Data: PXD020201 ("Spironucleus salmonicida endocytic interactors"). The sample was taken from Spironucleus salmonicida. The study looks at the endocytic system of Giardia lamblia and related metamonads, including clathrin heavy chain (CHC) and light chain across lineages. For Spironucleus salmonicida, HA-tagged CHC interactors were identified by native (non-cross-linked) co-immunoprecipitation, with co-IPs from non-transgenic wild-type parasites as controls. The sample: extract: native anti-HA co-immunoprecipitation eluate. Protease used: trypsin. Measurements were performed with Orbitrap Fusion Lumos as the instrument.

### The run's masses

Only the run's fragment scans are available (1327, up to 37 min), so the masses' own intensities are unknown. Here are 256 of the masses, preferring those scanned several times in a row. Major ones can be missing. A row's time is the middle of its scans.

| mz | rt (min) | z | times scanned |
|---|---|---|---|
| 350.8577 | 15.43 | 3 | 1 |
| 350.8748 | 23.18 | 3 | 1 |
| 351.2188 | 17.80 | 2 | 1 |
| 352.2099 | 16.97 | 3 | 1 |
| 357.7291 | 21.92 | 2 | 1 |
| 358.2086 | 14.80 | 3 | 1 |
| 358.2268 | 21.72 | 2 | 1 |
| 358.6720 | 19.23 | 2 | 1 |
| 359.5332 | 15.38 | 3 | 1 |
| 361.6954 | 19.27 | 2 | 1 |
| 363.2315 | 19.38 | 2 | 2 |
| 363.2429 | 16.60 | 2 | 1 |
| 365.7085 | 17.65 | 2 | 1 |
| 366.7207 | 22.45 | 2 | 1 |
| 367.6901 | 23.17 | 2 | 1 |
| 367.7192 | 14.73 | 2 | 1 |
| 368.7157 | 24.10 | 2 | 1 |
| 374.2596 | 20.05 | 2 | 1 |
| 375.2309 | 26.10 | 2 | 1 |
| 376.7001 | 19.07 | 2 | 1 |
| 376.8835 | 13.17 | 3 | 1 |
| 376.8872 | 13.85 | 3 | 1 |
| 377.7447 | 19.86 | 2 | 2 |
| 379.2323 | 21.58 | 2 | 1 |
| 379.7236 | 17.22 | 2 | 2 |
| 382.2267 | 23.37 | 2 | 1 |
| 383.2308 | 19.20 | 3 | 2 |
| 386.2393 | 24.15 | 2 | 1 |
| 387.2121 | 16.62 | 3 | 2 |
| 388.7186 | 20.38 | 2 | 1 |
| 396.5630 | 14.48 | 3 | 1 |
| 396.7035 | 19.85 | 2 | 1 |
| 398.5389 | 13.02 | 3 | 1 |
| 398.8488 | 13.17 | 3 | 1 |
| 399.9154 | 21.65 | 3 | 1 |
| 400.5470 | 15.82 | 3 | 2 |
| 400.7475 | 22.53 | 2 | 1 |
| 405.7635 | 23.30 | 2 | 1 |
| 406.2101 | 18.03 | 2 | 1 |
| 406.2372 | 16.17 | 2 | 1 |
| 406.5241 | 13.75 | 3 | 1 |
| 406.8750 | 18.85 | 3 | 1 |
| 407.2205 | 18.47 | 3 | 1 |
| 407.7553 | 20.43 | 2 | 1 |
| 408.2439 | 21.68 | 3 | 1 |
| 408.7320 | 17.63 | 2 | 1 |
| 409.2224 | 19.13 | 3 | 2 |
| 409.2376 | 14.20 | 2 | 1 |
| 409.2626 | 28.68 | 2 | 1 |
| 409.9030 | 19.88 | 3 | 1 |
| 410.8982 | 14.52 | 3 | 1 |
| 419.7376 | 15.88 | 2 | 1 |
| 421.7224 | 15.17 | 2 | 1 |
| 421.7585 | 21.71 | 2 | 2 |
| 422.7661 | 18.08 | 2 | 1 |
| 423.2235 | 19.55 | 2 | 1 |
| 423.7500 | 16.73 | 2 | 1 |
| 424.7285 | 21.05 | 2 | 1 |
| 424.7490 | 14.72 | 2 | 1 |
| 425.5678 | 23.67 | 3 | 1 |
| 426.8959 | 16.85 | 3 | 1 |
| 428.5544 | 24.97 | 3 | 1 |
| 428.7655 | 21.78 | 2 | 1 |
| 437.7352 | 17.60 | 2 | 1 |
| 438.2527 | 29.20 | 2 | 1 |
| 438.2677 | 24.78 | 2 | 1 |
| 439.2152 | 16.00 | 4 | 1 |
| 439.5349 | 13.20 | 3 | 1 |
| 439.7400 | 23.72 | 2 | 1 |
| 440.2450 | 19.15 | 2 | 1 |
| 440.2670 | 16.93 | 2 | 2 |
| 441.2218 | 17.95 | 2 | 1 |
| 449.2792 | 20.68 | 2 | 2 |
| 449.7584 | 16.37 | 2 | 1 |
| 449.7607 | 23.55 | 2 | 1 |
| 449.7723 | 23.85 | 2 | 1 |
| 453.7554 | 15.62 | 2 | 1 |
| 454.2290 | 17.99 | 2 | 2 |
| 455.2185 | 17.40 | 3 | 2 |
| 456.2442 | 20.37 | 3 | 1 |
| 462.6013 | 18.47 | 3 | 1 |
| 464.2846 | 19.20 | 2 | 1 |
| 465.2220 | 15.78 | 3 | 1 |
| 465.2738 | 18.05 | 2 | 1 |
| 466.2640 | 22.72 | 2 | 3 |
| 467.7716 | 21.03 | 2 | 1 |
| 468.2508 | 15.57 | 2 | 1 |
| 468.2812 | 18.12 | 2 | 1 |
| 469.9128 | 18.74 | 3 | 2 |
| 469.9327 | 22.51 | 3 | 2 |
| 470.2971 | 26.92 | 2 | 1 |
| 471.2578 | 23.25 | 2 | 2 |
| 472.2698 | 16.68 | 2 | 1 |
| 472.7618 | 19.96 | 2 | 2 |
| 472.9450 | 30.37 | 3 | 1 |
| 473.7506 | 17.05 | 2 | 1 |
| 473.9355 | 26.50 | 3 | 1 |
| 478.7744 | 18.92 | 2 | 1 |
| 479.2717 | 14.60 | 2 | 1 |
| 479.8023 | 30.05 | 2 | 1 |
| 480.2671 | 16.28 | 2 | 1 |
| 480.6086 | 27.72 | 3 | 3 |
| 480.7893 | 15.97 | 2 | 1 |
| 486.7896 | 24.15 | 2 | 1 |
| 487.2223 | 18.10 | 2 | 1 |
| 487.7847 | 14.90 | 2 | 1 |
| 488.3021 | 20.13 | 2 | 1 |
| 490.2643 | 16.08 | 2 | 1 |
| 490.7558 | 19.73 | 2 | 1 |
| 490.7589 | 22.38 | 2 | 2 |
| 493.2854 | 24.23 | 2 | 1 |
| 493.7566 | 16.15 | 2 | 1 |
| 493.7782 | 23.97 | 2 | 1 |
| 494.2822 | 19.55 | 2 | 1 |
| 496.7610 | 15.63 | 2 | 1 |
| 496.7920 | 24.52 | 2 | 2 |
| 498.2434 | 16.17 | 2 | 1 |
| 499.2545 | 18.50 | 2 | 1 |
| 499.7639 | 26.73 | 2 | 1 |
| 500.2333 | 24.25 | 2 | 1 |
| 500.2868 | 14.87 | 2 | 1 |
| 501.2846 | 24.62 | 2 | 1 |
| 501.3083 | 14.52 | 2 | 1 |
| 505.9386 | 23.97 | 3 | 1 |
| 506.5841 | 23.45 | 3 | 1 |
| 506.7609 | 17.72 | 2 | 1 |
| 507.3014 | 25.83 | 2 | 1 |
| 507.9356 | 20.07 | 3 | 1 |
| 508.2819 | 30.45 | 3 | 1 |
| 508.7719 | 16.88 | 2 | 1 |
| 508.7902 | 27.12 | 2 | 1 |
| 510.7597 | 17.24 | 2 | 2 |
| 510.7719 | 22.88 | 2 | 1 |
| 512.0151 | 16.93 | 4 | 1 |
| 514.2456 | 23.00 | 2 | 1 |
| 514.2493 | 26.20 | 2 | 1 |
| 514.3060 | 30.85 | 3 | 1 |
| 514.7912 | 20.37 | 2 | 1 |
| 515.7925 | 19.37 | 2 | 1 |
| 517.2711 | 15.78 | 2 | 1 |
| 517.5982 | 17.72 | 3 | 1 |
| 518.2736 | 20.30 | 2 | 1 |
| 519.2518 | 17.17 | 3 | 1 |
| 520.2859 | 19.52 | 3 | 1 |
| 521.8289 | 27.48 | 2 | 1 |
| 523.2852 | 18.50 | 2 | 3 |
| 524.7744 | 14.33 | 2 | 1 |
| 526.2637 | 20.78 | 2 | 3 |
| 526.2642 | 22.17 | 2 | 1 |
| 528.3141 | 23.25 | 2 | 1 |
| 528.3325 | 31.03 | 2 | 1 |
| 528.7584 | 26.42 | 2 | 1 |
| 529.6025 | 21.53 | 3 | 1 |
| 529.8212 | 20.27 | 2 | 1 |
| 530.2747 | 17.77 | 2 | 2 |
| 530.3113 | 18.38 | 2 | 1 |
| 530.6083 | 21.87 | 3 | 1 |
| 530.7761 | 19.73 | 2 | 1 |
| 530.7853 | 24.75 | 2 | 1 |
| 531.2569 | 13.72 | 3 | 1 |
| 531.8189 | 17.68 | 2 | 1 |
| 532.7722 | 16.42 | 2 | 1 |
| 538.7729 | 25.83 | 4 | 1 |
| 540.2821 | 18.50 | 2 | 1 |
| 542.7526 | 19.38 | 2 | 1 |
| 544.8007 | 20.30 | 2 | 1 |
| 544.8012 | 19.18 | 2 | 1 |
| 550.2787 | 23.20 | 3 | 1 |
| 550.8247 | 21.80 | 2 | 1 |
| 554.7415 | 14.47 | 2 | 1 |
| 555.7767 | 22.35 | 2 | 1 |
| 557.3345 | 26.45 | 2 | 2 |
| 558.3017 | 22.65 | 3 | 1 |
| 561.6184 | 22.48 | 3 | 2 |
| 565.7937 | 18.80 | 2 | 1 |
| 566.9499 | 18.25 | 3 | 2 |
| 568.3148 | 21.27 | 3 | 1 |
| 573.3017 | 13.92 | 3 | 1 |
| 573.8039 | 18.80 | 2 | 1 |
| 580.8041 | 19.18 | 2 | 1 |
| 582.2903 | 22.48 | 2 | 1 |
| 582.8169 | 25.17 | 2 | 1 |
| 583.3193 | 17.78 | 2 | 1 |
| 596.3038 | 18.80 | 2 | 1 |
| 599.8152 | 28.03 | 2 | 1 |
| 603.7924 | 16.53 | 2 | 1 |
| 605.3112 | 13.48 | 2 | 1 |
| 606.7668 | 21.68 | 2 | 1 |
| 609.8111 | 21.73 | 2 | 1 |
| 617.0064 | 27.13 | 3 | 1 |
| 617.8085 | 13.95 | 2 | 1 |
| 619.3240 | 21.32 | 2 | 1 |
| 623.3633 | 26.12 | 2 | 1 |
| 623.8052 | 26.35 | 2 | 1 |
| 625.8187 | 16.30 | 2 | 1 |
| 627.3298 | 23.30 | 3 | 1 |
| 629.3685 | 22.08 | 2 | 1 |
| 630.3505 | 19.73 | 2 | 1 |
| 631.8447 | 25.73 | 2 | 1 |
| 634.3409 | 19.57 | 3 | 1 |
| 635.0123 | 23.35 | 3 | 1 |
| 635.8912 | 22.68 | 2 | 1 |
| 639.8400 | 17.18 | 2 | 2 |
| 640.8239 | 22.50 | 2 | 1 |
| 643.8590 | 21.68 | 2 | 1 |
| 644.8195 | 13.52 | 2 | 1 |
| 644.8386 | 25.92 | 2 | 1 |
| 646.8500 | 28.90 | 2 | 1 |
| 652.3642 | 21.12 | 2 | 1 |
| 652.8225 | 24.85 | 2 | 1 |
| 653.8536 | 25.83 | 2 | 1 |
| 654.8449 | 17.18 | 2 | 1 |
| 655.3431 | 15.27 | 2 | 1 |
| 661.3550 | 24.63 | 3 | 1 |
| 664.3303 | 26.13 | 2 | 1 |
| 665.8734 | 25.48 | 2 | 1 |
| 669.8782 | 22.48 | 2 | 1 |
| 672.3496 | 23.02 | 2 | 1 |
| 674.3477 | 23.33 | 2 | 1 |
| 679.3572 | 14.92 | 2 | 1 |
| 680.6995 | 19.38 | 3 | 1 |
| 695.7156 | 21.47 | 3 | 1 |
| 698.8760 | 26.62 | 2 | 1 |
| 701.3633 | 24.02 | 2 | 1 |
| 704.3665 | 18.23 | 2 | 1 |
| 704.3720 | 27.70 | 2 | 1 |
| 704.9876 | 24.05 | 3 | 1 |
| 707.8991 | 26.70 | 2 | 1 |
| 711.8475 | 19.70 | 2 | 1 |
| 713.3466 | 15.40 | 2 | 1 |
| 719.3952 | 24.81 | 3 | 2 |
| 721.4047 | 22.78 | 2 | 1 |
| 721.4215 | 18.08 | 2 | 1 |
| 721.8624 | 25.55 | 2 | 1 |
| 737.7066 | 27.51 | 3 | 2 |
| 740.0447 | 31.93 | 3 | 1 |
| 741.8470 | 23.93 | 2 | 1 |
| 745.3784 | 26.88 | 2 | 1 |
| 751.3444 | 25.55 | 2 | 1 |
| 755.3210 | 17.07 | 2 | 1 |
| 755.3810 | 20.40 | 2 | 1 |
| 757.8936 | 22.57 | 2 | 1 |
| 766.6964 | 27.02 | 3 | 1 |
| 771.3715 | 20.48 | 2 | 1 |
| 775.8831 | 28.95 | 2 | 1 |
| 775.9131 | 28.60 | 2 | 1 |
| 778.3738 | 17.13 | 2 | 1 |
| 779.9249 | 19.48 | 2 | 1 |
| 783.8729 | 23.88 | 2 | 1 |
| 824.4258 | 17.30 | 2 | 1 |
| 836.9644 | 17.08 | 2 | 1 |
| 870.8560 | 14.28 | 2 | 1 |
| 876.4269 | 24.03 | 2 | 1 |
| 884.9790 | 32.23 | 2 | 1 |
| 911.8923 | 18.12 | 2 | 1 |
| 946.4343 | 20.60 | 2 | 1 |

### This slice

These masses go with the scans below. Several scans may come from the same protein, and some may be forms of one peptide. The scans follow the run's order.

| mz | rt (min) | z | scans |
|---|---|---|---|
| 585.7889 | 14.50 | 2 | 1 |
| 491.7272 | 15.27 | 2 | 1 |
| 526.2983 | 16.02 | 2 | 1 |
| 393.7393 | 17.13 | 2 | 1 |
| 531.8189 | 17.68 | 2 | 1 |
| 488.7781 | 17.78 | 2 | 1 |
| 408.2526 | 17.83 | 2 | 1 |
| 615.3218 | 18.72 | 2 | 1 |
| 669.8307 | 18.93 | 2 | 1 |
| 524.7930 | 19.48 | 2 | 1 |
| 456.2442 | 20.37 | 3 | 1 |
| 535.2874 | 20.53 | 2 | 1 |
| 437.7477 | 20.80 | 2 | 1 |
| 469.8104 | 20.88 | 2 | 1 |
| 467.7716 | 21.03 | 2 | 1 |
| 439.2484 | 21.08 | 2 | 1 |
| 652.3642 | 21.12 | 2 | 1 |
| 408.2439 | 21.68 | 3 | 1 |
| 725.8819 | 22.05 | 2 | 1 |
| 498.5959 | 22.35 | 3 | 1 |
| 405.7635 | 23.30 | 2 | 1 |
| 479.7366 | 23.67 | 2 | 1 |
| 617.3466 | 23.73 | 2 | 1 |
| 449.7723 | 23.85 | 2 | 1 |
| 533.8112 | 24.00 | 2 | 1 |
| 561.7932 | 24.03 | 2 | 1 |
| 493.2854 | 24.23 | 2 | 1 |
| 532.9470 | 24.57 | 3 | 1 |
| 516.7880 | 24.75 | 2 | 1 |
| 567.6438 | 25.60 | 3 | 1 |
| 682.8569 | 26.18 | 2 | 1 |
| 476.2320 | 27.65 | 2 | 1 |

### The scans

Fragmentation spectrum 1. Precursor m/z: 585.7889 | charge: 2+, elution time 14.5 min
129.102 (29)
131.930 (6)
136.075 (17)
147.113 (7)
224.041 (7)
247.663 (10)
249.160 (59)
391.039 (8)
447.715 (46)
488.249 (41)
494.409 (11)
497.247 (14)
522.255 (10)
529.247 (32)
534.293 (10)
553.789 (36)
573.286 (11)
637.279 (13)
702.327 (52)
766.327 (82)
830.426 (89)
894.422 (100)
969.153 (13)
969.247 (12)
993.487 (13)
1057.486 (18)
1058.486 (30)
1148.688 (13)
Candidates:
1. LYKEDM[Oxidation]VEK (near certain)
From: Annexin (SS50377_24217, A0A9P8RZ38)
What each peak is: 894.42 [y7] | 830.43 [y7-CH4SO] | 766.33 [y6] | 249.16 [a2] | 702.33 [y6-CH4SO] | 447.72 [y7^2+] | 553.79 [precursor-CH4SO^2+] | 529.25 [y8^2+] | 129.10 [y1-H2O] | 1057.49 [y8] | 136.08 [imm(Y)] | 497.25 [y8-CH4SO^2+] | 637.28 [y5] | 993.49 [y8-CH4SO] | 573.29 [y5-CH4SO] | 522.26 [y4] | 534.29 [b4] | 147.11 [y1]

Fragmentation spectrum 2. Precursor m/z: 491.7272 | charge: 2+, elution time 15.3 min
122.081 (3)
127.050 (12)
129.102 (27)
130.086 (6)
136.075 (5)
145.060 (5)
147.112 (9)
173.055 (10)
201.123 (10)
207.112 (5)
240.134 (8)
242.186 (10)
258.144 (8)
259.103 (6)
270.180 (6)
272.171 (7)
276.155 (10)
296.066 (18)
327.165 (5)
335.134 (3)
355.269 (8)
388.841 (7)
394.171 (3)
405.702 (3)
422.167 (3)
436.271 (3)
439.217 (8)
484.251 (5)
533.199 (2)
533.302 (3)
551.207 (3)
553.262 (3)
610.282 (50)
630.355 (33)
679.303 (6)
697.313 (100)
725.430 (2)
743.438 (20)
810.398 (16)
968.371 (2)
Candidates:
1. GDLSGNYEK (near certain)
From: Annexin (SS50377_24217, A0A9P8RZ38)
What each peak is: 697.31 [y6] | 610.28 [y5] | 129.10 [y1-H2O] | 810.40 [y7] | 201.12 [internal LS] | 173.06 [b2] | 276.16 [y2] | 147.11 [y1] | 439.22 [y3] | 258.14 [a3] | 259.10 [internal SGN] | 130.09 [y1-NH3] | 679.30 [y6-H2O] | 136.08 [imm(Y)] | 145.06 [a2] | 422.17 [internal SGNY] | 553.26 [y4] | 335.13 [internal GNY] | 405.70 [y7^2+]

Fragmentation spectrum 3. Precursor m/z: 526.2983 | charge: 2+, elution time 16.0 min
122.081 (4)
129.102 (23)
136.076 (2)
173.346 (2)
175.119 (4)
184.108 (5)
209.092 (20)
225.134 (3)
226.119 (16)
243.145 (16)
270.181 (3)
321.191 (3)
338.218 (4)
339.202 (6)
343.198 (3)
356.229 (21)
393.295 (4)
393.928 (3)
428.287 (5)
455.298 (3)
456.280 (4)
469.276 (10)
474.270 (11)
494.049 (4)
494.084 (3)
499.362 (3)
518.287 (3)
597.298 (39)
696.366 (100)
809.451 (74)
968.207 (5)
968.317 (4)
Candidates:
1. NKIVGYTTR (near certain)
From: Ribosomal protein S17 (SS50377_13676, V6LNW4)
What each peak is: 696.37 [y6] | 809.45 [y7] | 597.30 [y5] | 356.23 [b3] | 243.15 [b2] | 226.12 [b2-NH3] | 469.28 [y8^2+] | 339.20 [b3-NH3] | 175.12 [y1] | 338.22 [b3-H2O] | 225.13 [b2-H2O] | 455.30 [b4] | 270.18 [internal IVG] | 136.08 [imm(Y)]

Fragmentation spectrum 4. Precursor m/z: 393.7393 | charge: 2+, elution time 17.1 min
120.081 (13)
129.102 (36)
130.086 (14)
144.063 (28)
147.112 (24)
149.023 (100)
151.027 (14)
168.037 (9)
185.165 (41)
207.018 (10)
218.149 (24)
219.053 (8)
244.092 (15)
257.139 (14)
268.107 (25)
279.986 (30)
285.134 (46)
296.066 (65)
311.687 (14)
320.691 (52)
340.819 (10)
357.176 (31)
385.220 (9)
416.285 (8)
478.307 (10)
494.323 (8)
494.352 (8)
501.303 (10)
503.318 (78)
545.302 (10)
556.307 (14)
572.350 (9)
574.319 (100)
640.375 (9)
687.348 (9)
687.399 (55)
Candidates:
1. VIENIAK (likely)
From: mRNA 5'-phosphatase (SS50377_13410, V6LPS3), if the peptide is right
What each peak is: 574.32 [y5] | 687.40 [y6] | 185.17 [a2] | 129.10 [y1-H2O] | 357.18 [internal IEN] | 218.15 [y2] | 147.11 [y1] | 556.31 [y5-H2O] | 130.09 [y1-NH3] | 385.22 [precursor-NH3^2+]

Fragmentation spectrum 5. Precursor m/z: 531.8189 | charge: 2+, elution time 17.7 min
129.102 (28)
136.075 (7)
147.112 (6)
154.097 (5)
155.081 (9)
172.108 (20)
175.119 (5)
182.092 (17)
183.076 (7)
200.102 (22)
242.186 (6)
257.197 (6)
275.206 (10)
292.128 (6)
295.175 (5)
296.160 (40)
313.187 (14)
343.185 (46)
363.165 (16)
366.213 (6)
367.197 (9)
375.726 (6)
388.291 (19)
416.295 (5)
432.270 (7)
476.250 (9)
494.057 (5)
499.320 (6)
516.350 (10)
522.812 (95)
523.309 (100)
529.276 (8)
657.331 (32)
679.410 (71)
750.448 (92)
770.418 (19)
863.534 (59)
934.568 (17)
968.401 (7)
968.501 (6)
Candidates:
1. QAIAYQLKK (near certain)
From: Annexin (SS50377_24217, A0A9P8RZ38)
What each peak is: 523.31 [precursor-NH3^2+] | 522.81 [precursor-H2O^2+] | 750.45 [y6] | 679.41 [y5] | 863.53 [y7] | 296.16 [b3-NH3] | 657.33 [b6-H2O] | 129.10 [y1-H2O] | 200.10 [b2] | 172.11 [a2] | 388.29 [y3] | 770.42 [b7-H2O] | 934.57 [y8] | 182.09 [b2-H2O] | 363.17 [internal AYQ] | 313.19 [b3] | 516.35 [y4] | 275.21 [y2] | 476.25 [internal IAYQ] | 367.20 [b4-NH3] | 529.28 [b5-H2O] | 432.27 [y7^2+] | 183.08 [b2-NH3] | 136.08 [imm(Y)] | 257.20 [y2-H2O] | 366.21 [b4-H2O] | 147.11 [y1] | 375.73 [y6^2+] | 292.13 [internal YQ] | 242.19 [internal LK] | 499.32 [y4-NH3] | 295.18 [b3-H2O]

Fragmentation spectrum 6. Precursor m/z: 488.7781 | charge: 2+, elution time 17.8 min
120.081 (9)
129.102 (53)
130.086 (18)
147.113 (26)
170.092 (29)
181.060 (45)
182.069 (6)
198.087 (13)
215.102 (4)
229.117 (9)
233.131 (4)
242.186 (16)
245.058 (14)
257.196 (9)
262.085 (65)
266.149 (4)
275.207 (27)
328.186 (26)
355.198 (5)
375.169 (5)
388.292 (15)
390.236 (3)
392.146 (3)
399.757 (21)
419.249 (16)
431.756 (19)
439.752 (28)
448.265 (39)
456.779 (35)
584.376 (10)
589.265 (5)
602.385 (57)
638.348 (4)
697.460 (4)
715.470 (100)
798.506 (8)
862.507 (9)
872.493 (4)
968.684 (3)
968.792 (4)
Candidates:
1. NM[Oxidation]IDVLKK (near certain)
From: Annexin (SS50377_24217, A0A9P8RZ38)
What each peak is: 715.47 [y6] | 262.09 [b2] | 602.39 [y5] | 129.10 [y1-H2O] | 456.78 [precursor-CH4SO^2+] | 275.21 [y2] | 147.11 [y1] | 328.19 [internal IDV] | 399.76 [y7-CH4SO^2+] | 431.76 [y7^2+] | 130.09 [y1-NH3] | 242.19 [internal LK] | 388.29 [y3] | 245.06 [b2-NH3] | 198.09 [b2-CH4SO] | 584.38 [y5-H2O] | 862.51 [y7] | 229.12 [internal ID] | 257.20 [y2-H2O] | 798.51 [y7-CH4SO] | 589.27 [b5] | 375.17 [b3] | 215.10 [internal DV] | 697.46 [y6-H2O] | 638.35 [b6-CH4SO]

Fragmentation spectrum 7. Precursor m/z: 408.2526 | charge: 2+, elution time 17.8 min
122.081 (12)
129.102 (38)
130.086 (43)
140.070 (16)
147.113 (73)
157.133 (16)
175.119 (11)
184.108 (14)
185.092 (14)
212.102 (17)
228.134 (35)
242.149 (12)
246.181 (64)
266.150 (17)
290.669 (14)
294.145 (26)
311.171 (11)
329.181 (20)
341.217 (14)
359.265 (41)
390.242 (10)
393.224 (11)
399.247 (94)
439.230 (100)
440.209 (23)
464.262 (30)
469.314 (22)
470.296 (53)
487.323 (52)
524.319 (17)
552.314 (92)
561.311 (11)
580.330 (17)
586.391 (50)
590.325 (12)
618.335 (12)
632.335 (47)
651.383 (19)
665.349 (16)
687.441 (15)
Candidates:
1. QTVQIVK (near certain)
From: Metallo-beta-lactamase superfamily protein (SS50377_19125, V6LB04)
What each peak is: 439.23 [b4-H2O] | 399.25 [precursor-H2O^2+] | 552.31 [b5-H2O] | 147.11 [y1] | 246.18 [y2] | 470.30 [y4-NH3] | 487.32 [y4] | 586.39 [y5] | 130.09 [y1-NH3] | 359.27 [y3] | 129.10 [y1-H2O] | 228.13 [internal VQ] | 440.21 [b4-NH3] | 469.31 [y4-H2O] | 329.18 [b3] | 651.38 [b6-H2O] | 212.10 [b2-H2O] | 687.44 [y6] | 341.22 [internal VQI] | 242.15 [internal QI] | 311.17 [b3-H2O]
Likely also present: AHRGSVGPAAFR, 3+, precursor 409.22. Ions: 175.12 [y1] | 393.22 [y3] | 464.26 [y4] | 561.31 [y5] | 618.34 [y6] | 665.35 [b7]

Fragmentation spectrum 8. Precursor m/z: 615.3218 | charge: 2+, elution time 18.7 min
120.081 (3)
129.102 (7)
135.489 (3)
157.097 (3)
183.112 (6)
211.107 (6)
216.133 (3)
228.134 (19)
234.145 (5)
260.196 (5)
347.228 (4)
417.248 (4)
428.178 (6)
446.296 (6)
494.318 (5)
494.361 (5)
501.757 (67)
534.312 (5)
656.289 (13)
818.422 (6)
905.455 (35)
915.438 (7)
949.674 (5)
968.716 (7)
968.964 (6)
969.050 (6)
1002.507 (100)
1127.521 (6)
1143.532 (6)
Candidates:
1. INPSQDEVLSK (near certain)
From: Uncharacterized protein (SS50377_24725, A0A9P8RX44)
What each peak is: 1002.51 [y9] | 501.76 [y9^2+] | 905.46 [y8] | 228.13 [b2] | 656.29 [internal PSQDEV] | 129.10 [y1-H2O] | 818.42 [y7] | 446.30 [y4] | 428.18 [internal PSQD] | 211.11 [b2-NH3] | 234.15 [y2] | 347.23 [y3] | 216.13 [y2-H2O]

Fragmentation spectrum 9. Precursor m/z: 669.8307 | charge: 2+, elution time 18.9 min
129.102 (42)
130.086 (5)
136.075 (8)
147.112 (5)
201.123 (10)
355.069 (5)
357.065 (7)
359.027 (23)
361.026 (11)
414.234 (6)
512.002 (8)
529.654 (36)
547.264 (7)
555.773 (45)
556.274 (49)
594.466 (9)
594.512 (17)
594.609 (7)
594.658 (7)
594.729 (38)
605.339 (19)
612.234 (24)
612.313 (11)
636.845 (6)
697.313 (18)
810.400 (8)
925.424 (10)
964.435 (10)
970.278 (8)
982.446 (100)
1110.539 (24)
Relative to scan 2, this peptide measures about 356.21 Da heavier. The peaks in common include that scan's y1, y6 and y7.
Candidates:
1. DIKGDLSGNYEK (near certain)
From: Annexin (SS50377_24217, A0A9P8RZ38)
What each peak is: 982.45 [y9] | 556.27 [y10^2+ isotope] | 555.77 [y10^2+] | 129.10 [y1-H2O] | 1110.54 [y10] | 697.31 [y6] | 612.31 [y11^2+] | 925.42 [y8] | 964.44 [y9-H2O] | 201.12 [a2] | 810.40 [y7] | 136.08 [imm(Y)] | 547.26 [y10-NH3^2+] | 414.23 [b4] | 147.11 [y1] | 130.09 [y1-NH3]

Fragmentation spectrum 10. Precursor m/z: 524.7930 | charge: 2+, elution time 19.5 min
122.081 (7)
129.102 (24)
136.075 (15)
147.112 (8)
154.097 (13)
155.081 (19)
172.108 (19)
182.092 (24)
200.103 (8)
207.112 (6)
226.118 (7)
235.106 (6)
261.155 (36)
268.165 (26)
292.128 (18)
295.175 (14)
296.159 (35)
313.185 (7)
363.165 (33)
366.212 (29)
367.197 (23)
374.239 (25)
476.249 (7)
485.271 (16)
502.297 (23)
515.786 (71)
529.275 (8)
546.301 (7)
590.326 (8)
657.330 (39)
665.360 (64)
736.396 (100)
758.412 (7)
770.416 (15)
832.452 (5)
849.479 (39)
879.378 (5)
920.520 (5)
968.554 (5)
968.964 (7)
Candidates:
1. QAIAYQINK (near certain)
From: a variant or close relative of Annexin (SS50377_24217, A0A9P8RZ38)
What each peak is: 736.40 [y6] | 515.79 [precursor-H2O^2+] | 665.36 [y5] | 849.48 [y7] | 657.33 [b6-H2O] | 261.16 [y2] | 296.16 [b3-NH3] | 363.17 [internal AYQ] | 366.21 [b4-H2O] | 374.24 [y3] | 129.10 [y1-H2O] | 182.09 [b2-H2O] | 502.30 [y4] | 367.20 [b4-NH3] | 172.11 [a2] | 292.13 [internal YQ] | 485.27 [y4-NH3] | 136.08 [imm(Y)] | 770.42 [b7-H2O] | 295.18 [b3-H2O] | 200.10 [b2] | 529.28 [b5-H2O] | 147.11 [y1] | 476.25 [internal IAYQ] | 313.19 [b3] | 207.11 [internal AY-CO] | 235.11 [internal AY] | 920.52 [y8] | 832.45 [y7-NH3]

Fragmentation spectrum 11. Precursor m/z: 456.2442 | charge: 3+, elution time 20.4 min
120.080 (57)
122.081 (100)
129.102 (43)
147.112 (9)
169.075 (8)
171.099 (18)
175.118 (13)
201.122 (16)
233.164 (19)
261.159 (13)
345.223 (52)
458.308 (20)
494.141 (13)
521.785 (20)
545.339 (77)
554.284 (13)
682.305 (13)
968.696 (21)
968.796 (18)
Candidates:
1. FLKDNGM[Oxidation]SLVAR (very likely)
From: Serine/threonine-protein phosphatase (SS50377_11517, V6LUR9)
What each peak is: 545.34 [y5] | 120.08 [imm(F)] | 345.22 [y3] | 458.31 [y4] | 233.16 [a2] | 201.12 [internal SL] | 175.12 [y1] | 261.16 [b2]

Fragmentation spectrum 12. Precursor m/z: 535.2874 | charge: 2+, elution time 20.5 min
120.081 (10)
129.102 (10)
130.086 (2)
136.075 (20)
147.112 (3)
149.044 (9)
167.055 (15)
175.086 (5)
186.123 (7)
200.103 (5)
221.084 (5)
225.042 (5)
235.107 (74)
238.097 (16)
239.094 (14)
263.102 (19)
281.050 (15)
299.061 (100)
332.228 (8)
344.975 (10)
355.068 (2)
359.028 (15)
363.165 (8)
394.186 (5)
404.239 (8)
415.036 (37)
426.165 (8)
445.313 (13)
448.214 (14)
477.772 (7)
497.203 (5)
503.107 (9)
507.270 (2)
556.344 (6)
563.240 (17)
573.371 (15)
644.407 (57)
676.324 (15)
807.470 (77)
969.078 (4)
Candidates:
1. DFYAQIGKK (near certain)
From: 26S proteasome non-ATPase regulatory subunit 6 (SS50377_15280, V6LVJ5)
What each peak is: 807.47 [y7] | 235.11 [a2] | 644.41 [y6] | 136.08 [imm(Y)] | 263.10 [b2] | 573.37 [y5] | 445.31 [y4] | 120.08 [imm(F)] | 129.10 [y1-H2O] | 332.23 [y3] | 404.24 [y7^2+] | 363.17 [internal YAQ] | 426.17 [b3] | 477.77 [y8^2+] | 186.12 [internal GK] | 556.34 [y5-NH3] | 497.20 [b4] | 200.10 [internal AQ] | 147.11 [y1] | 130.09 [y1-NH3]

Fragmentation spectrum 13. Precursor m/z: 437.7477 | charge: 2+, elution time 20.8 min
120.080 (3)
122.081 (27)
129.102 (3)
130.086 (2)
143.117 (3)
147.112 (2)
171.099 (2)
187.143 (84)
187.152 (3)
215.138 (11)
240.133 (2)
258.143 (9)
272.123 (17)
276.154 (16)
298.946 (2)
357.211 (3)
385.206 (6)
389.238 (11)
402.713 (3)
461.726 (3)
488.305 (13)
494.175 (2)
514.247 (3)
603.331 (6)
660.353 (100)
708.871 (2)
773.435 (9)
Candidates:
1. TLGDVIEK (near certain)
From: Annexin (SS50377_24217, A0A9P8RZ38)
What each peak is: 660.35 [y6] | 187.14 [a2] | 272.12 [internal GDV] | 276.15 [y2] | 488.31 [y4] | 215.14 [b2] | 389.24 [y3] | 258.14 [y2-H2O] | 773.44 [y7] | 385.21 [internal LGDV] | 603.33 [y5] | 129.10 [y1-H2O] | 147.11 [y1] | 130.09 [y1-NH3]

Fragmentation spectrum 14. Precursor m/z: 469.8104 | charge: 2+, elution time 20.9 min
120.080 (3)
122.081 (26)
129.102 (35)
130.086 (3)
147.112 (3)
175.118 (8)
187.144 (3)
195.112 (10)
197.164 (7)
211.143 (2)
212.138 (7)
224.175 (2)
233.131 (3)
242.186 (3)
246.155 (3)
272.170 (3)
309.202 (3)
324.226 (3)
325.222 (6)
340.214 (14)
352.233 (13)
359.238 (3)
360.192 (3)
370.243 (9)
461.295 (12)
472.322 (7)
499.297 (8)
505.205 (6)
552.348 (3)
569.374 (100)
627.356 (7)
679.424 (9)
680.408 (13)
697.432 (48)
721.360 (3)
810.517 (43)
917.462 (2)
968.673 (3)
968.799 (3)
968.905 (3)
Candidates:
1. KLQPLLAR (near certain)
From: Clathrin heavy chain (SS50377_14164, V6LQ88)
What each peak is: 569.37 [y5] | 697.43 [y6] | 810.52 [y7] | 680.41 [y6-NH3] | 352.23 [b3-H2O] | 461.30 [precursor-NH3^2+] | 370.24 [b3] | 175.12 [y1] | 472.32 [y4] | 246.16 [y2] | 242.19 [b2] | 359.24 [y3] | 324.23 [internal PLL] | 552.35 [y5-NH3] | 224.18 [b2-H2O] | 211.14 [internal PL]

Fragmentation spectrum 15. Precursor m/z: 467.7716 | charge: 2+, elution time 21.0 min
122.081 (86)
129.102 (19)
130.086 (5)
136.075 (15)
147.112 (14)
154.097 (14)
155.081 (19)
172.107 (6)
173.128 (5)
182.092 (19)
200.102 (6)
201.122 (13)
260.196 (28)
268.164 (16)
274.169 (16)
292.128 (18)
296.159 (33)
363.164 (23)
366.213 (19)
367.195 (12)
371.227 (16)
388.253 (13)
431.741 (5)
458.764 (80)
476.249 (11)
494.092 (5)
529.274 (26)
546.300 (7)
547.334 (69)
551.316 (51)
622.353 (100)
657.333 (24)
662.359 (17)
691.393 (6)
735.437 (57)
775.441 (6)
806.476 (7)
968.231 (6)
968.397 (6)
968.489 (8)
Against scan 5, this peptide measures about 128.09 Da lighter. The peaks in common include scan 5's b2 and y1. Moved by the same mass: scan 5's y3 to 260.20 (y2 here), y4 to 388.25 (y3 here), y5 to 551.32 (y4 here), y6 to 622.35 (y5 here), y7 to 735.44 (y6 here).
Candidates:
1. QAIAYQLK (near certain)
From: Annexin (SS50377_24217, A0A9P8RZ38)
What each peak is: 622.35 [y5] | 458.76 [precursor-H2O^2+] | 735.44 [y6] | 551.32 [y4] | 296.16 [b3-NH3] | 260.20 [y2] | 529.27 [b5-H2O] | 657.33 [b6-H2O] | 363.16 [internal AYQ] | 182.09 [b2-H2O] | 129.10 [y1-H2O] | 366.21 [b4-H2O] | 292.13 [internal YQ] | 371.23 [y3-NH3] | 136.08 [imm(Y)] | 147.11 [y1] | 388.25 [y3] | 367.20 [b4-NH3] | 476.25 [internal IAYQ] | 806.48 [y7] | 200.10 [b2] | 172.11 [a2] | 130.09 [y1-NH3]

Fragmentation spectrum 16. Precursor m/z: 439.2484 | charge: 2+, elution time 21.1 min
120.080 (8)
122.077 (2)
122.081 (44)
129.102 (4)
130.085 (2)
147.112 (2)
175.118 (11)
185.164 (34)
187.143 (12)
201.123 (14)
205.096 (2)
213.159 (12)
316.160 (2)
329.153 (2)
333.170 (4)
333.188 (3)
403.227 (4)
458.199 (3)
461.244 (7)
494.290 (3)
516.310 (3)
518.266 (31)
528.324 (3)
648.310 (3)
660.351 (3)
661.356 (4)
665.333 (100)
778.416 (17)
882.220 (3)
Candidates:
1. VLFGQSAR (near certain)
From: Uncharacterized protein (SS50377_16244, V6LHB8)
What each peak is: 665.33 [y6] | 185.16 [a2] | 518.27 [y5] | 778.42 [y7] | 213.16 [b2] | 175.12 [y1] | 120.08 [imm(F)] | 461.24 [y4] | 333.17 [y6^2+] | 333.19 [y3] | 648.31 [y6-NH3] | 316.16 [y3-NH3] | 205.10 [internal FG]

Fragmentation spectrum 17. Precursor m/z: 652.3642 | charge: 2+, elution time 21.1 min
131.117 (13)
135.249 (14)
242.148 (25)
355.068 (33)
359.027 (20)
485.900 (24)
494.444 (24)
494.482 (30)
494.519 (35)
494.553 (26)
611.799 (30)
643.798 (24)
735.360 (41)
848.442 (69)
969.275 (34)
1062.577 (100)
Candidates:
1. LQTILANNSTTK (very likely)
From: Ribosomal protein S9 (SS50377_12316, V6LV82)
What each peak is: 1062.58 [y10] | 848.44 [y8] | 735.36 [y7] | 242.15 [b2]

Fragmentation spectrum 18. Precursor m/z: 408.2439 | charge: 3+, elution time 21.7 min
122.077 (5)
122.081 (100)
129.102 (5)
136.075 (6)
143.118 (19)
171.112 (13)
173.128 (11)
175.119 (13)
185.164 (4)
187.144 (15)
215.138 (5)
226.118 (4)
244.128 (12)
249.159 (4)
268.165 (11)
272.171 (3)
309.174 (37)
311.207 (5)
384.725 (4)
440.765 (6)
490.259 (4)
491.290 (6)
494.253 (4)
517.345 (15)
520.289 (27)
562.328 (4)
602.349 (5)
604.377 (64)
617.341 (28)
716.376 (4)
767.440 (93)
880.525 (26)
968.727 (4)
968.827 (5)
Candidates:
1. VAATLYSTLKR (near certain)
From: Clathrin heavy chain (SS50377_14164, V6LQ88)
What each peak is: 767.44 [y6] | 604.38 [y5] | 880.53 [y7] | 143.12 [a2] | 187.14 [internal TL-CO] | 517.35 [y4] | 175.12 [y1] | 171.11 [b2] | 244.13 [internal AAT] | 136.08 [imm(Y)] | 491.29 [y8^2+] | 440.77 [y7^2+] | 215.14 [internal TL] | 562.33 [y10^2+] | 226.12 [internal AAT-H2O]

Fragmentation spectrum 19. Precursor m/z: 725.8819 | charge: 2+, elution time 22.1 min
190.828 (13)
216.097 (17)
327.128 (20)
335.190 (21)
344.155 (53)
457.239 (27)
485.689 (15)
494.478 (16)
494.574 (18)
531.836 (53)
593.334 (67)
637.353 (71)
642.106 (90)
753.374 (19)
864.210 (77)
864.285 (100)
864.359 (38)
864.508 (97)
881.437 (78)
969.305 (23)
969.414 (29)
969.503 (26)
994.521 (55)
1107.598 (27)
Candidates:
1. TNQLIQAM[Oxidation]SLSTK (near certain)
From: Clathrin heavy chain (SS50377_14164, V6LQ88)
What each peak is: 881.44 [y8] | 994.52 [y9] | 344.16 [b3] | 1107.60 [y10] | 457.24 [b4] | 335.19 [y3] | 327.13 [b3-NH3] | 753.37 [y7] | 216.10 [b2]

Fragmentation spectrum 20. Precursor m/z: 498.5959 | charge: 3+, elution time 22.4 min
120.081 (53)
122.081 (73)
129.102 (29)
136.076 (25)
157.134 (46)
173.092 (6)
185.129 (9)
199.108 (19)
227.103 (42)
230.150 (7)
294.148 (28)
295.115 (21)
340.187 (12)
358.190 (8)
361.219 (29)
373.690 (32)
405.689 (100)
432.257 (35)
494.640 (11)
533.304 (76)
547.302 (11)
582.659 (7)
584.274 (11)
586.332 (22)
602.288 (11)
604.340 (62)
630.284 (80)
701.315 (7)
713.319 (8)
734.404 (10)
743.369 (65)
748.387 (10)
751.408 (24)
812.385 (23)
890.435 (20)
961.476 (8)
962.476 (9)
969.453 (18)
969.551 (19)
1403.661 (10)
Candidates:
1. SQREEIFATAVSR (near certain)
From: Clathrin heavy chain (SS50377_14164, V6LQ88)
What each peak is: 630.28 [b5] | 533.30 [y5] | 743.37 [b6] | 604.34 [y6] | 120.08 [imm(F)] | 432.26 [y4] | 361.22 [y3] | 751.41 [y7] | 586.33 [y6-H2O] | 890.44 [b7] | 602.29 [a5] | 962.48 [b8 isotope] | 961.48 [b8] | 173.09 [internal AT]

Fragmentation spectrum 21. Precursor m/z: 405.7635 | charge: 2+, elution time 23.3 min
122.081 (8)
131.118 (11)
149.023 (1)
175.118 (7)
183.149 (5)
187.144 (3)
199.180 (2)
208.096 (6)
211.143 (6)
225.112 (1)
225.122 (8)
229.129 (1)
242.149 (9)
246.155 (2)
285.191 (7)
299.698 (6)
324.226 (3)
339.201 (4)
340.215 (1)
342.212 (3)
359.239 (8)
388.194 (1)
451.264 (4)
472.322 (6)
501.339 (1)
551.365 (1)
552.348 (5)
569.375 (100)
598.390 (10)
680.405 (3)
Against scan 14, the neutral mass is about 128.09 Da lighter. The peaks in common include scan 14's y1, y2, y3, y4 and y5. Shifted by that mass: that scan's b3 to 242.15 (b2 here).
Candidates:
1. LQPLLAR (toss-up)
2. IQPIIAR (toss-up)
From: Clathrin heavy chain (SS50377_14164, V6LQ88)
What each peak is for the first candidate: 569.38 [y5] | 242.15 [b2] | 225.12 [b2-NH3] | 359.24 [y3] | 175.12 [y1] | 285.19 [y5^2+] | 472.32 [y4] | 211.14 [internal PL] | 183.15 [internal PL-CO] | 552.35 [y5-NH3] | 339.20 [b3] | 342.21 [y3-NH3] | 680.41 [y6-NH3] | 324.23 [internal PLL] | 246.16 [y2] | 229.13 [y2-NH3]

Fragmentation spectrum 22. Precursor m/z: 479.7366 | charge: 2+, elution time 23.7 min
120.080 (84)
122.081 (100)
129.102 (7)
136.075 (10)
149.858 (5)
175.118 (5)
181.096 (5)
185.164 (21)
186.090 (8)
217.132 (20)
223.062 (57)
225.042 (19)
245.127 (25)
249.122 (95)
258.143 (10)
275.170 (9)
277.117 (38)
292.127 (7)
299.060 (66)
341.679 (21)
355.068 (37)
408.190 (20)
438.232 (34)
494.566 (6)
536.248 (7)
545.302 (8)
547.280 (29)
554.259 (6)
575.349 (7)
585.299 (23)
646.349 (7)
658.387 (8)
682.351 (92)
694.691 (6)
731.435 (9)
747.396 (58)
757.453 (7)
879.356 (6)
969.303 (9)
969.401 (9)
Candidates:
1. FEPFYQK (very likely)
From: mRNA 5'-phosphatase (SS50377_13410, V6LPS3)
What each peak is: 249.12 [a2] | 682.35 [y5] | 120.08 [imm(F)] | 277.12 [b2] | 438.23 [y3] | 245.13 [internal PF] | 585.30 [y4] | 341.68 [y5^2+] | 217.13 [internal PF-CO] | 408.19 [internal PFY] | 258.14 [y2-NH3] | 136.08 [imm(Y)] | 275.17 [y2] | 292.13 [internal YQ] | 536.25 [internal PFYQ] | 129.10 [y1-H2O]

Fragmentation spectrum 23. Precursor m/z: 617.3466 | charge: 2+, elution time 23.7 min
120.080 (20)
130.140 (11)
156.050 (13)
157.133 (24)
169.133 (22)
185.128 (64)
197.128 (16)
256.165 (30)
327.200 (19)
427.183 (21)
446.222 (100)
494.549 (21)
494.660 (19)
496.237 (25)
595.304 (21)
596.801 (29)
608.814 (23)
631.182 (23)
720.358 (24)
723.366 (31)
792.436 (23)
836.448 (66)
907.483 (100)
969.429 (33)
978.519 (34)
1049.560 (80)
Candidates:
1. LAAAAIQVYGEK (near certain)
From: Metallo-beta-lactamase superfamily protein (SS50377_19125, V6LB04)
What each peak is: 907.48 [y8] | 1049.56 [y10] | 836.45 [y7] | 185.13 [b2] | 978.52 [y9] | 723.37 [y6] | 256.17 [b3] | 496.24 [y4] | 157.13 [a2] | 595.30 [y5] | 327.20 [b4]

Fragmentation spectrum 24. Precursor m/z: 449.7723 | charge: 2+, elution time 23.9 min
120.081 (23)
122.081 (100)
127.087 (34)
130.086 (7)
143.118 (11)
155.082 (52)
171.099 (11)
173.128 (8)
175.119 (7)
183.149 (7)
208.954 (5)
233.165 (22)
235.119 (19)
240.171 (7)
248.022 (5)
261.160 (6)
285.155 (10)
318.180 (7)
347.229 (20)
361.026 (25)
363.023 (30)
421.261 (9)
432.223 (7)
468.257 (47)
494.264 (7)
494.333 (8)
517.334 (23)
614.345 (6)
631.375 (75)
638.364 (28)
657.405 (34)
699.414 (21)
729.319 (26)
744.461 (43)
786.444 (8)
Candidates:
1. GPINGISLK (near certain)
From: Ribosomal protein S17 (SS50377_13676, V6LNW4)
What each peak is: 631.38 [y6] | 155.08 [b2] | 744.46 [y7] | 127.09 [a2] | 517.33 [y5] | 347.23 [y3] | 285.16 [internal ING] | 421.26 [y8^2+] | 130.09 [y1-NH3] | 240.17 [a3] | 614.35 [y6-NH3]

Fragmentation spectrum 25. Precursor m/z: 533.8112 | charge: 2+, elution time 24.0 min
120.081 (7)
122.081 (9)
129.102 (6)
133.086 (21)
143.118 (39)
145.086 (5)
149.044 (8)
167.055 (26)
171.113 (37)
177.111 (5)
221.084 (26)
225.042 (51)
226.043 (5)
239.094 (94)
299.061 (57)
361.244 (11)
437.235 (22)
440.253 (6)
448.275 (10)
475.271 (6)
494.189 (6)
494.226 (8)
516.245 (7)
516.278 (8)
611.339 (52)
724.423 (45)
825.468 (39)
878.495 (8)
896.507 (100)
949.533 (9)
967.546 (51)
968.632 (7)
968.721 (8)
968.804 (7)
Against scan 18, this peptide measures about 156.10 Da lighter. Shared peaks include scan 18's b2. Shifted by that mass: that scan's y4 to 361.24 (y3 here), y5 to 448.28 (y4 here), y6 to 611.34 (y5 here), y7 to 724.42 (y6 here).
Candidates:
1. VAATLYSTLK (near certain)
From: Clathrin heavy chain (SS50377_14164, V6LQ88)
What each peak is: 896.51 [y8] | 611.34 [y5] | 967.55 [y9] | 724.42 [y6] | 143.12 [a2] | 825.47 [y7] | 171.11 [b2] | 361.24 [y3] | 448.28 [y4] | 949.53 [y9-H2O] | 878.50 [y8-H2O] | 475.27 [y9-H2O^2+] | 129.10 [y1-H2O]

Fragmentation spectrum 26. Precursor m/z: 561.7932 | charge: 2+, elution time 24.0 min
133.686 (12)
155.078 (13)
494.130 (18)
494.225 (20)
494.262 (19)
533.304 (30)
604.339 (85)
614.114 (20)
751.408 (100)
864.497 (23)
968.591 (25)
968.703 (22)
Compared with scan 20, this peptide measures about 371.19 Da lighter. Shared peaks include that scan's y5, y6 and y7.
Candidates:
1. EEIFATAVSR (very likely)
From: Clathrin heavy chain (SS50377_14164, V6LQ88)
What each peak is: 751.41 [y7] | 604.34 [y6] | 533.30 [y5] | 864.50 [y8]

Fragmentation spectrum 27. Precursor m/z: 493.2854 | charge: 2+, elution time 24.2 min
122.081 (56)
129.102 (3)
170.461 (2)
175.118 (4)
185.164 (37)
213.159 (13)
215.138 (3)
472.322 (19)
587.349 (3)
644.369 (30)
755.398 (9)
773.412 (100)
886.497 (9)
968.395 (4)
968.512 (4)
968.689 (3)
Candidates:
1. VIEGDALLR (near certain)
From: Ribosomal protein S9 (SS50377_12316, V6LV82)
What each peak is: 773.41 [y7] | 185.16 [a2] | 644.37 [y6] | 472.32 [y4] | 213.16 [b2] | 886.50 [y8] | 755.40 [y7-H2O] | 175.12 [y1] | 587.35 [y5]

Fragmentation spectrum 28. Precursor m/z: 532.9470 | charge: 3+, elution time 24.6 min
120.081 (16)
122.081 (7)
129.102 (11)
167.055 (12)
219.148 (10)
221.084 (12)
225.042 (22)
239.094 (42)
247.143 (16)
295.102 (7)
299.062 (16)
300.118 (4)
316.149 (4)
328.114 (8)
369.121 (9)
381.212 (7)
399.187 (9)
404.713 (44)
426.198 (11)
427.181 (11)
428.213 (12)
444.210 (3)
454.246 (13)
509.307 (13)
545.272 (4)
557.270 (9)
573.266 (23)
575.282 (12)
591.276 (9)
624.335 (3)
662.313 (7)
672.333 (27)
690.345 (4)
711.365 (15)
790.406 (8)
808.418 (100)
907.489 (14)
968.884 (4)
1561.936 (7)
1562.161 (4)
Candidates:
1. QSEVFVVPSDKFSK (near certain)
From: Annexin (SS50377_24217, A0A9P8RZ38)
What each peak is: 808.42 [y7] | 404.71 [y7^2+] | 672.33 [b6-H2O] | 573.27 [b5-H2O] | 247.14 [internal VF] | 120.08 [imm(F)] | 711.37 [y6] | 907.49 [y8] | 509.31 [y4] | 454.25 [y8^2+] | 575.28 [internal PSDKF] | 428.21 [internal PSDK] | 427.18 [b4-NH3] | 426.20 [b4-H2O] | 129.10 [y1-H2O] | 219.15 [internal VF-CO] | 591.28 [b5] | 399.19 [internal VPSD] | 328.11 [b3-NH3] | 790.41 [y7-H2O] | 381.21 [y3] | 662.31 [internal PSDKFS] | 300.12 [internal PSD] | 690.35 [b6] | 316.15 [internal SEV] | 444.21 [b4] | 624.34 [y5]

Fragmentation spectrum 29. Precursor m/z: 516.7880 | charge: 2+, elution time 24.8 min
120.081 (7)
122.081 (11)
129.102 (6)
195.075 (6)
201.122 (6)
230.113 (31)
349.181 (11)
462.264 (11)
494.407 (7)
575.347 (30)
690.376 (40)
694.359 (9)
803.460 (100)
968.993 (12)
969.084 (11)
Candidates:
1. TQLDILSSR (near certain)
From: Uncharacterized protein (SS50377_24725, A0A9P8RX44)
What each peak is: 803.46 [y7] | 690.38 [y6] | 230.11 [b2] | 575.35 [y5] | 462.26 [y4] | 349.18 [y3] | 201.12 [internal LS]

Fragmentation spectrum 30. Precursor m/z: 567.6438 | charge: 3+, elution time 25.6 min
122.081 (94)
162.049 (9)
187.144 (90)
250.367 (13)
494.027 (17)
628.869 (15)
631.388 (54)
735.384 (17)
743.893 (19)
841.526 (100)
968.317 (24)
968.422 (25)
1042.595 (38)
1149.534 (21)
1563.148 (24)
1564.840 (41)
Candidates:
1. TLDDLTNSPISQLKR (very likely)
From: Clathrin heavy chain (SS50377_14164, V6LQ88)
What each peak is: 841.53 [y7] | 187.14 [a2] | 631.39 [y5] | 1042.60 [y9] | 743.89 [y13^2+] | 735.38 [y13-NH3^2+] | 628.87 [y11^2+]

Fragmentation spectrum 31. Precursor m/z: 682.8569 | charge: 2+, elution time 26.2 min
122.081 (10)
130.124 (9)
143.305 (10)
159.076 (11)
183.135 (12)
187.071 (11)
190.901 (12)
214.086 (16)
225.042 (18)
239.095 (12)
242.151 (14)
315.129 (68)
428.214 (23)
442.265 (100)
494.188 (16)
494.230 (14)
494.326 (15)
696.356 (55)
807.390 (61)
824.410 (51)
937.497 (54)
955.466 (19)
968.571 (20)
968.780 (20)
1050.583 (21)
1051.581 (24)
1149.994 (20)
Candidates:
1. DAQLIQGLEYSK (very likely)
From: Clathrin heavy chain (SS50377_14164, V6LQ88)
What each peak is: 315.13 [b3] | 807.39 [y7-NH3] | 696.36 [y6] | 937.50 [y8] | 824.41 [y7] | 1051.58 [y9 isotope] | 428.21 [b4] | 1050.58 [y9] | 242.15 [internal QL] | 187.07 [b2] | 159.08 [a2]

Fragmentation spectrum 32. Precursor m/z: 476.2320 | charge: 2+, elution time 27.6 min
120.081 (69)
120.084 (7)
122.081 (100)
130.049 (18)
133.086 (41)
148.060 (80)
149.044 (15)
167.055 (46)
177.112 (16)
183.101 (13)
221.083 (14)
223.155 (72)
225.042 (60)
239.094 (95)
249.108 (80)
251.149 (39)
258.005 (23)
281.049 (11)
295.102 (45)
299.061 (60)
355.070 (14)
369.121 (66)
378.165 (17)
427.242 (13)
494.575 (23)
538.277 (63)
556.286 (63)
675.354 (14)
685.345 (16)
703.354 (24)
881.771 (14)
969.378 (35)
Candidates:
1. HIGFTFTE (near certain)
From: Ribosomal protein S17 (SS50377_13676, V6LNW4)
What each peak is: 249.11 [y2] | 148.06 [y1] | 223.16 [a2] | 120.08 [imm(F)] | 538.28 [b5-H2O] | 556.29 [b5] | 251.15 [b2] | 703.35 [b6] | 130.05 [y1-H2O] | 378.17 [y3-H2O] | 685.35 [b6-H2O] | 675.35 [a6]

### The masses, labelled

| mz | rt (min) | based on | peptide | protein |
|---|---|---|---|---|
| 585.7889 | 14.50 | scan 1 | LYKEDM[Oxidation]VEK | Annexin (A0A9P8RZ38) |
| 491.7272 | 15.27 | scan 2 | GDLSGNYEK | Annexin (A0A9P8RZ38) |
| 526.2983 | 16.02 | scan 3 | NKIVGYTTR | Ribosomal protein S17 (V6LNW4) |
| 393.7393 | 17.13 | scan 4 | VIENIAK (uncertain) | mRNA 5'-phosphatase (V6LPS3), if the peptide is right |
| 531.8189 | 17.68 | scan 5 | QAIAYQLKK | Annexin (A0A9P8RZ38) |
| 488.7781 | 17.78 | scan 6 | NM[Oxidation]IDVLKK | Annexin (A0A9P8RZ38) |
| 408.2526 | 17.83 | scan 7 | QTVQIVK | Metallo-beta-lactamase superfamily protein (V6LB04) |
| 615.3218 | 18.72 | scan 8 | INPSQDEVLSK | Uncharacterized protein (A0A9P8RX44) |
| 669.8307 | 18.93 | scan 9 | DIKGDLSGNYEK | Annexin (A0A9P8RZ38) |
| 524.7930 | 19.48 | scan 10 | QAIAYQINK | a variant or close relative of Annexin (A0A9P8RZ38) |
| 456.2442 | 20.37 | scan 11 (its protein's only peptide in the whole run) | FLKDNGM[Oxidation]SLVAR | Serine/threonine-protein phosphatase (V6LUR9) (rests on one peptide) |
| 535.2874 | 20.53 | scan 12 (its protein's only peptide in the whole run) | DFYAQIGKK | 26S proteasome non-ATPase regulatory subunit 6 (V6LVJ5) (rests on one peptide) |
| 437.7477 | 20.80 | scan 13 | TLGDVIEK | Annexin (A0A9P8RZ38) |
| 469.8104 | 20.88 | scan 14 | KLQPLLAR | Clathrin heavy chain (V6LQ88) |
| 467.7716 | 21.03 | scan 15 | QAIAYQLK | Annexin (A0A9P8RZ38) |
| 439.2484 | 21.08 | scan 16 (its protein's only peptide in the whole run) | VLFGQSAR | Uncharacterized protein (V6LHB8) (rests on one peptide) |
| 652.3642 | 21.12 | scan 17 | LQTILANNSTTK | Ribosomal protein S9 (V6LV82) |
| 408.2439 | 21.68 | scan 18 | VAATLYSTLKR | Clathrin heavy chain (V6LQ88) |
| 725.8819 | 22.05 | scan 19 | TNQLIQAM[Oxidation]SLSTK | Clathrin heavy chain (V6LQ88) |
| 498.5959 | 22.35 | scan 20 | SQREEIFATAVSR | Clathrin heavy chain (V6LQ88) |
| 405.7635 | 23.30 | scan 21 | LQPLLAR (I or L uncertain) | Clathrin heavy chain (V6LQ88) |
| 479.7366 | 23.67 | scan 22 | FEPFYQK | mRNA 5'-phosphatase (V6LPS3) |
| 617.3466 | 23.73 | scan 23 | LAAAAIQVYGEK | Metallo-beta-lactamase superfamily protein (V6LB04) |
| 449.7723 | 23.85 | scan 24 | GPINGISLK | Ribosomal protein S17 (V6LNW4) |
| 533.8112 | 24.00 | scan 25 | VAATLYSTLK | Clathrin heavy chain (V6LQ88) |
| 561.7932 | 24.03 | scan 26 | EEIFATAVSR | Clathrin heavy chain (V6LQ88) |
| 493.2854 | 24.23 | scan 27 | VIEGDALLR | Ribosomal protein S9 (V6LV82) |
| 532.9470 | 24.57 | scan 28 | QSEVFVVPSDKFSK | Annexin (A0A9P8RZ38) |
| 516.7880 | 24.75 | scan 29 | TQLDILSSR | Uncharacterized protein (A0A9P8RX44) |
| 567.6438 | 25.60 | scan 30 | TLDDLTNSPISQLKR | Clathrin heavy chain (V6LQ88) |
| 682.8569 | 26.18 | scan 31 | DAQLIQGLEYSK | Clathrin heavy chain (V6LQ88) |
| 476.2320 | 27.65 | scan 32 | HIGFTFTE | Ribosomal protein S17 (V6LNW4) |

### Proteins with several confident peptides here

- Scans 1, 2, 5, 6, 9, 10, 13, 15 and 28: 9 peptides of Annexin (SS50377_24217, A0A9P8RZ38) or of its close relatives.
- Scans 3, 24 and 32: 3 peptides of Ribosomal protein S17 (SS50377_13676, V6LNW4). These scans cover residues 50-58, 66-74 and 110-117 of its 117 residues.
- Scans 7 and 23: 2 peptides of Metallo-beta-lactamase superfamily protein (SS50377_19125, V6LB04). These scans cover residues 105-116 and 201-207 of its 300 residues.
- Scans 8 and 29: 2 peptides of Uncharacterized protein (SS50377_24725, A0A9P8RX44). These scans cover residues 95-114 of its 308 residues.
- Scans 14, 18, 19, 20, 21, 25, 26, 30 and 31: 9 peptides of Clathrin heavy chain (SS50377_14164, V6LQ88). These scans cover residues 83-95, 146-157, 1689-1696, 1705-1730 and 1776-1788 of its 1865 residues.
- Scans 17 and 27: 2 peptides of Ribosomal protein S9 (SS50377_12316, V6LV82). These scans cover residues 72-80 and 111-122 of its 168 residues.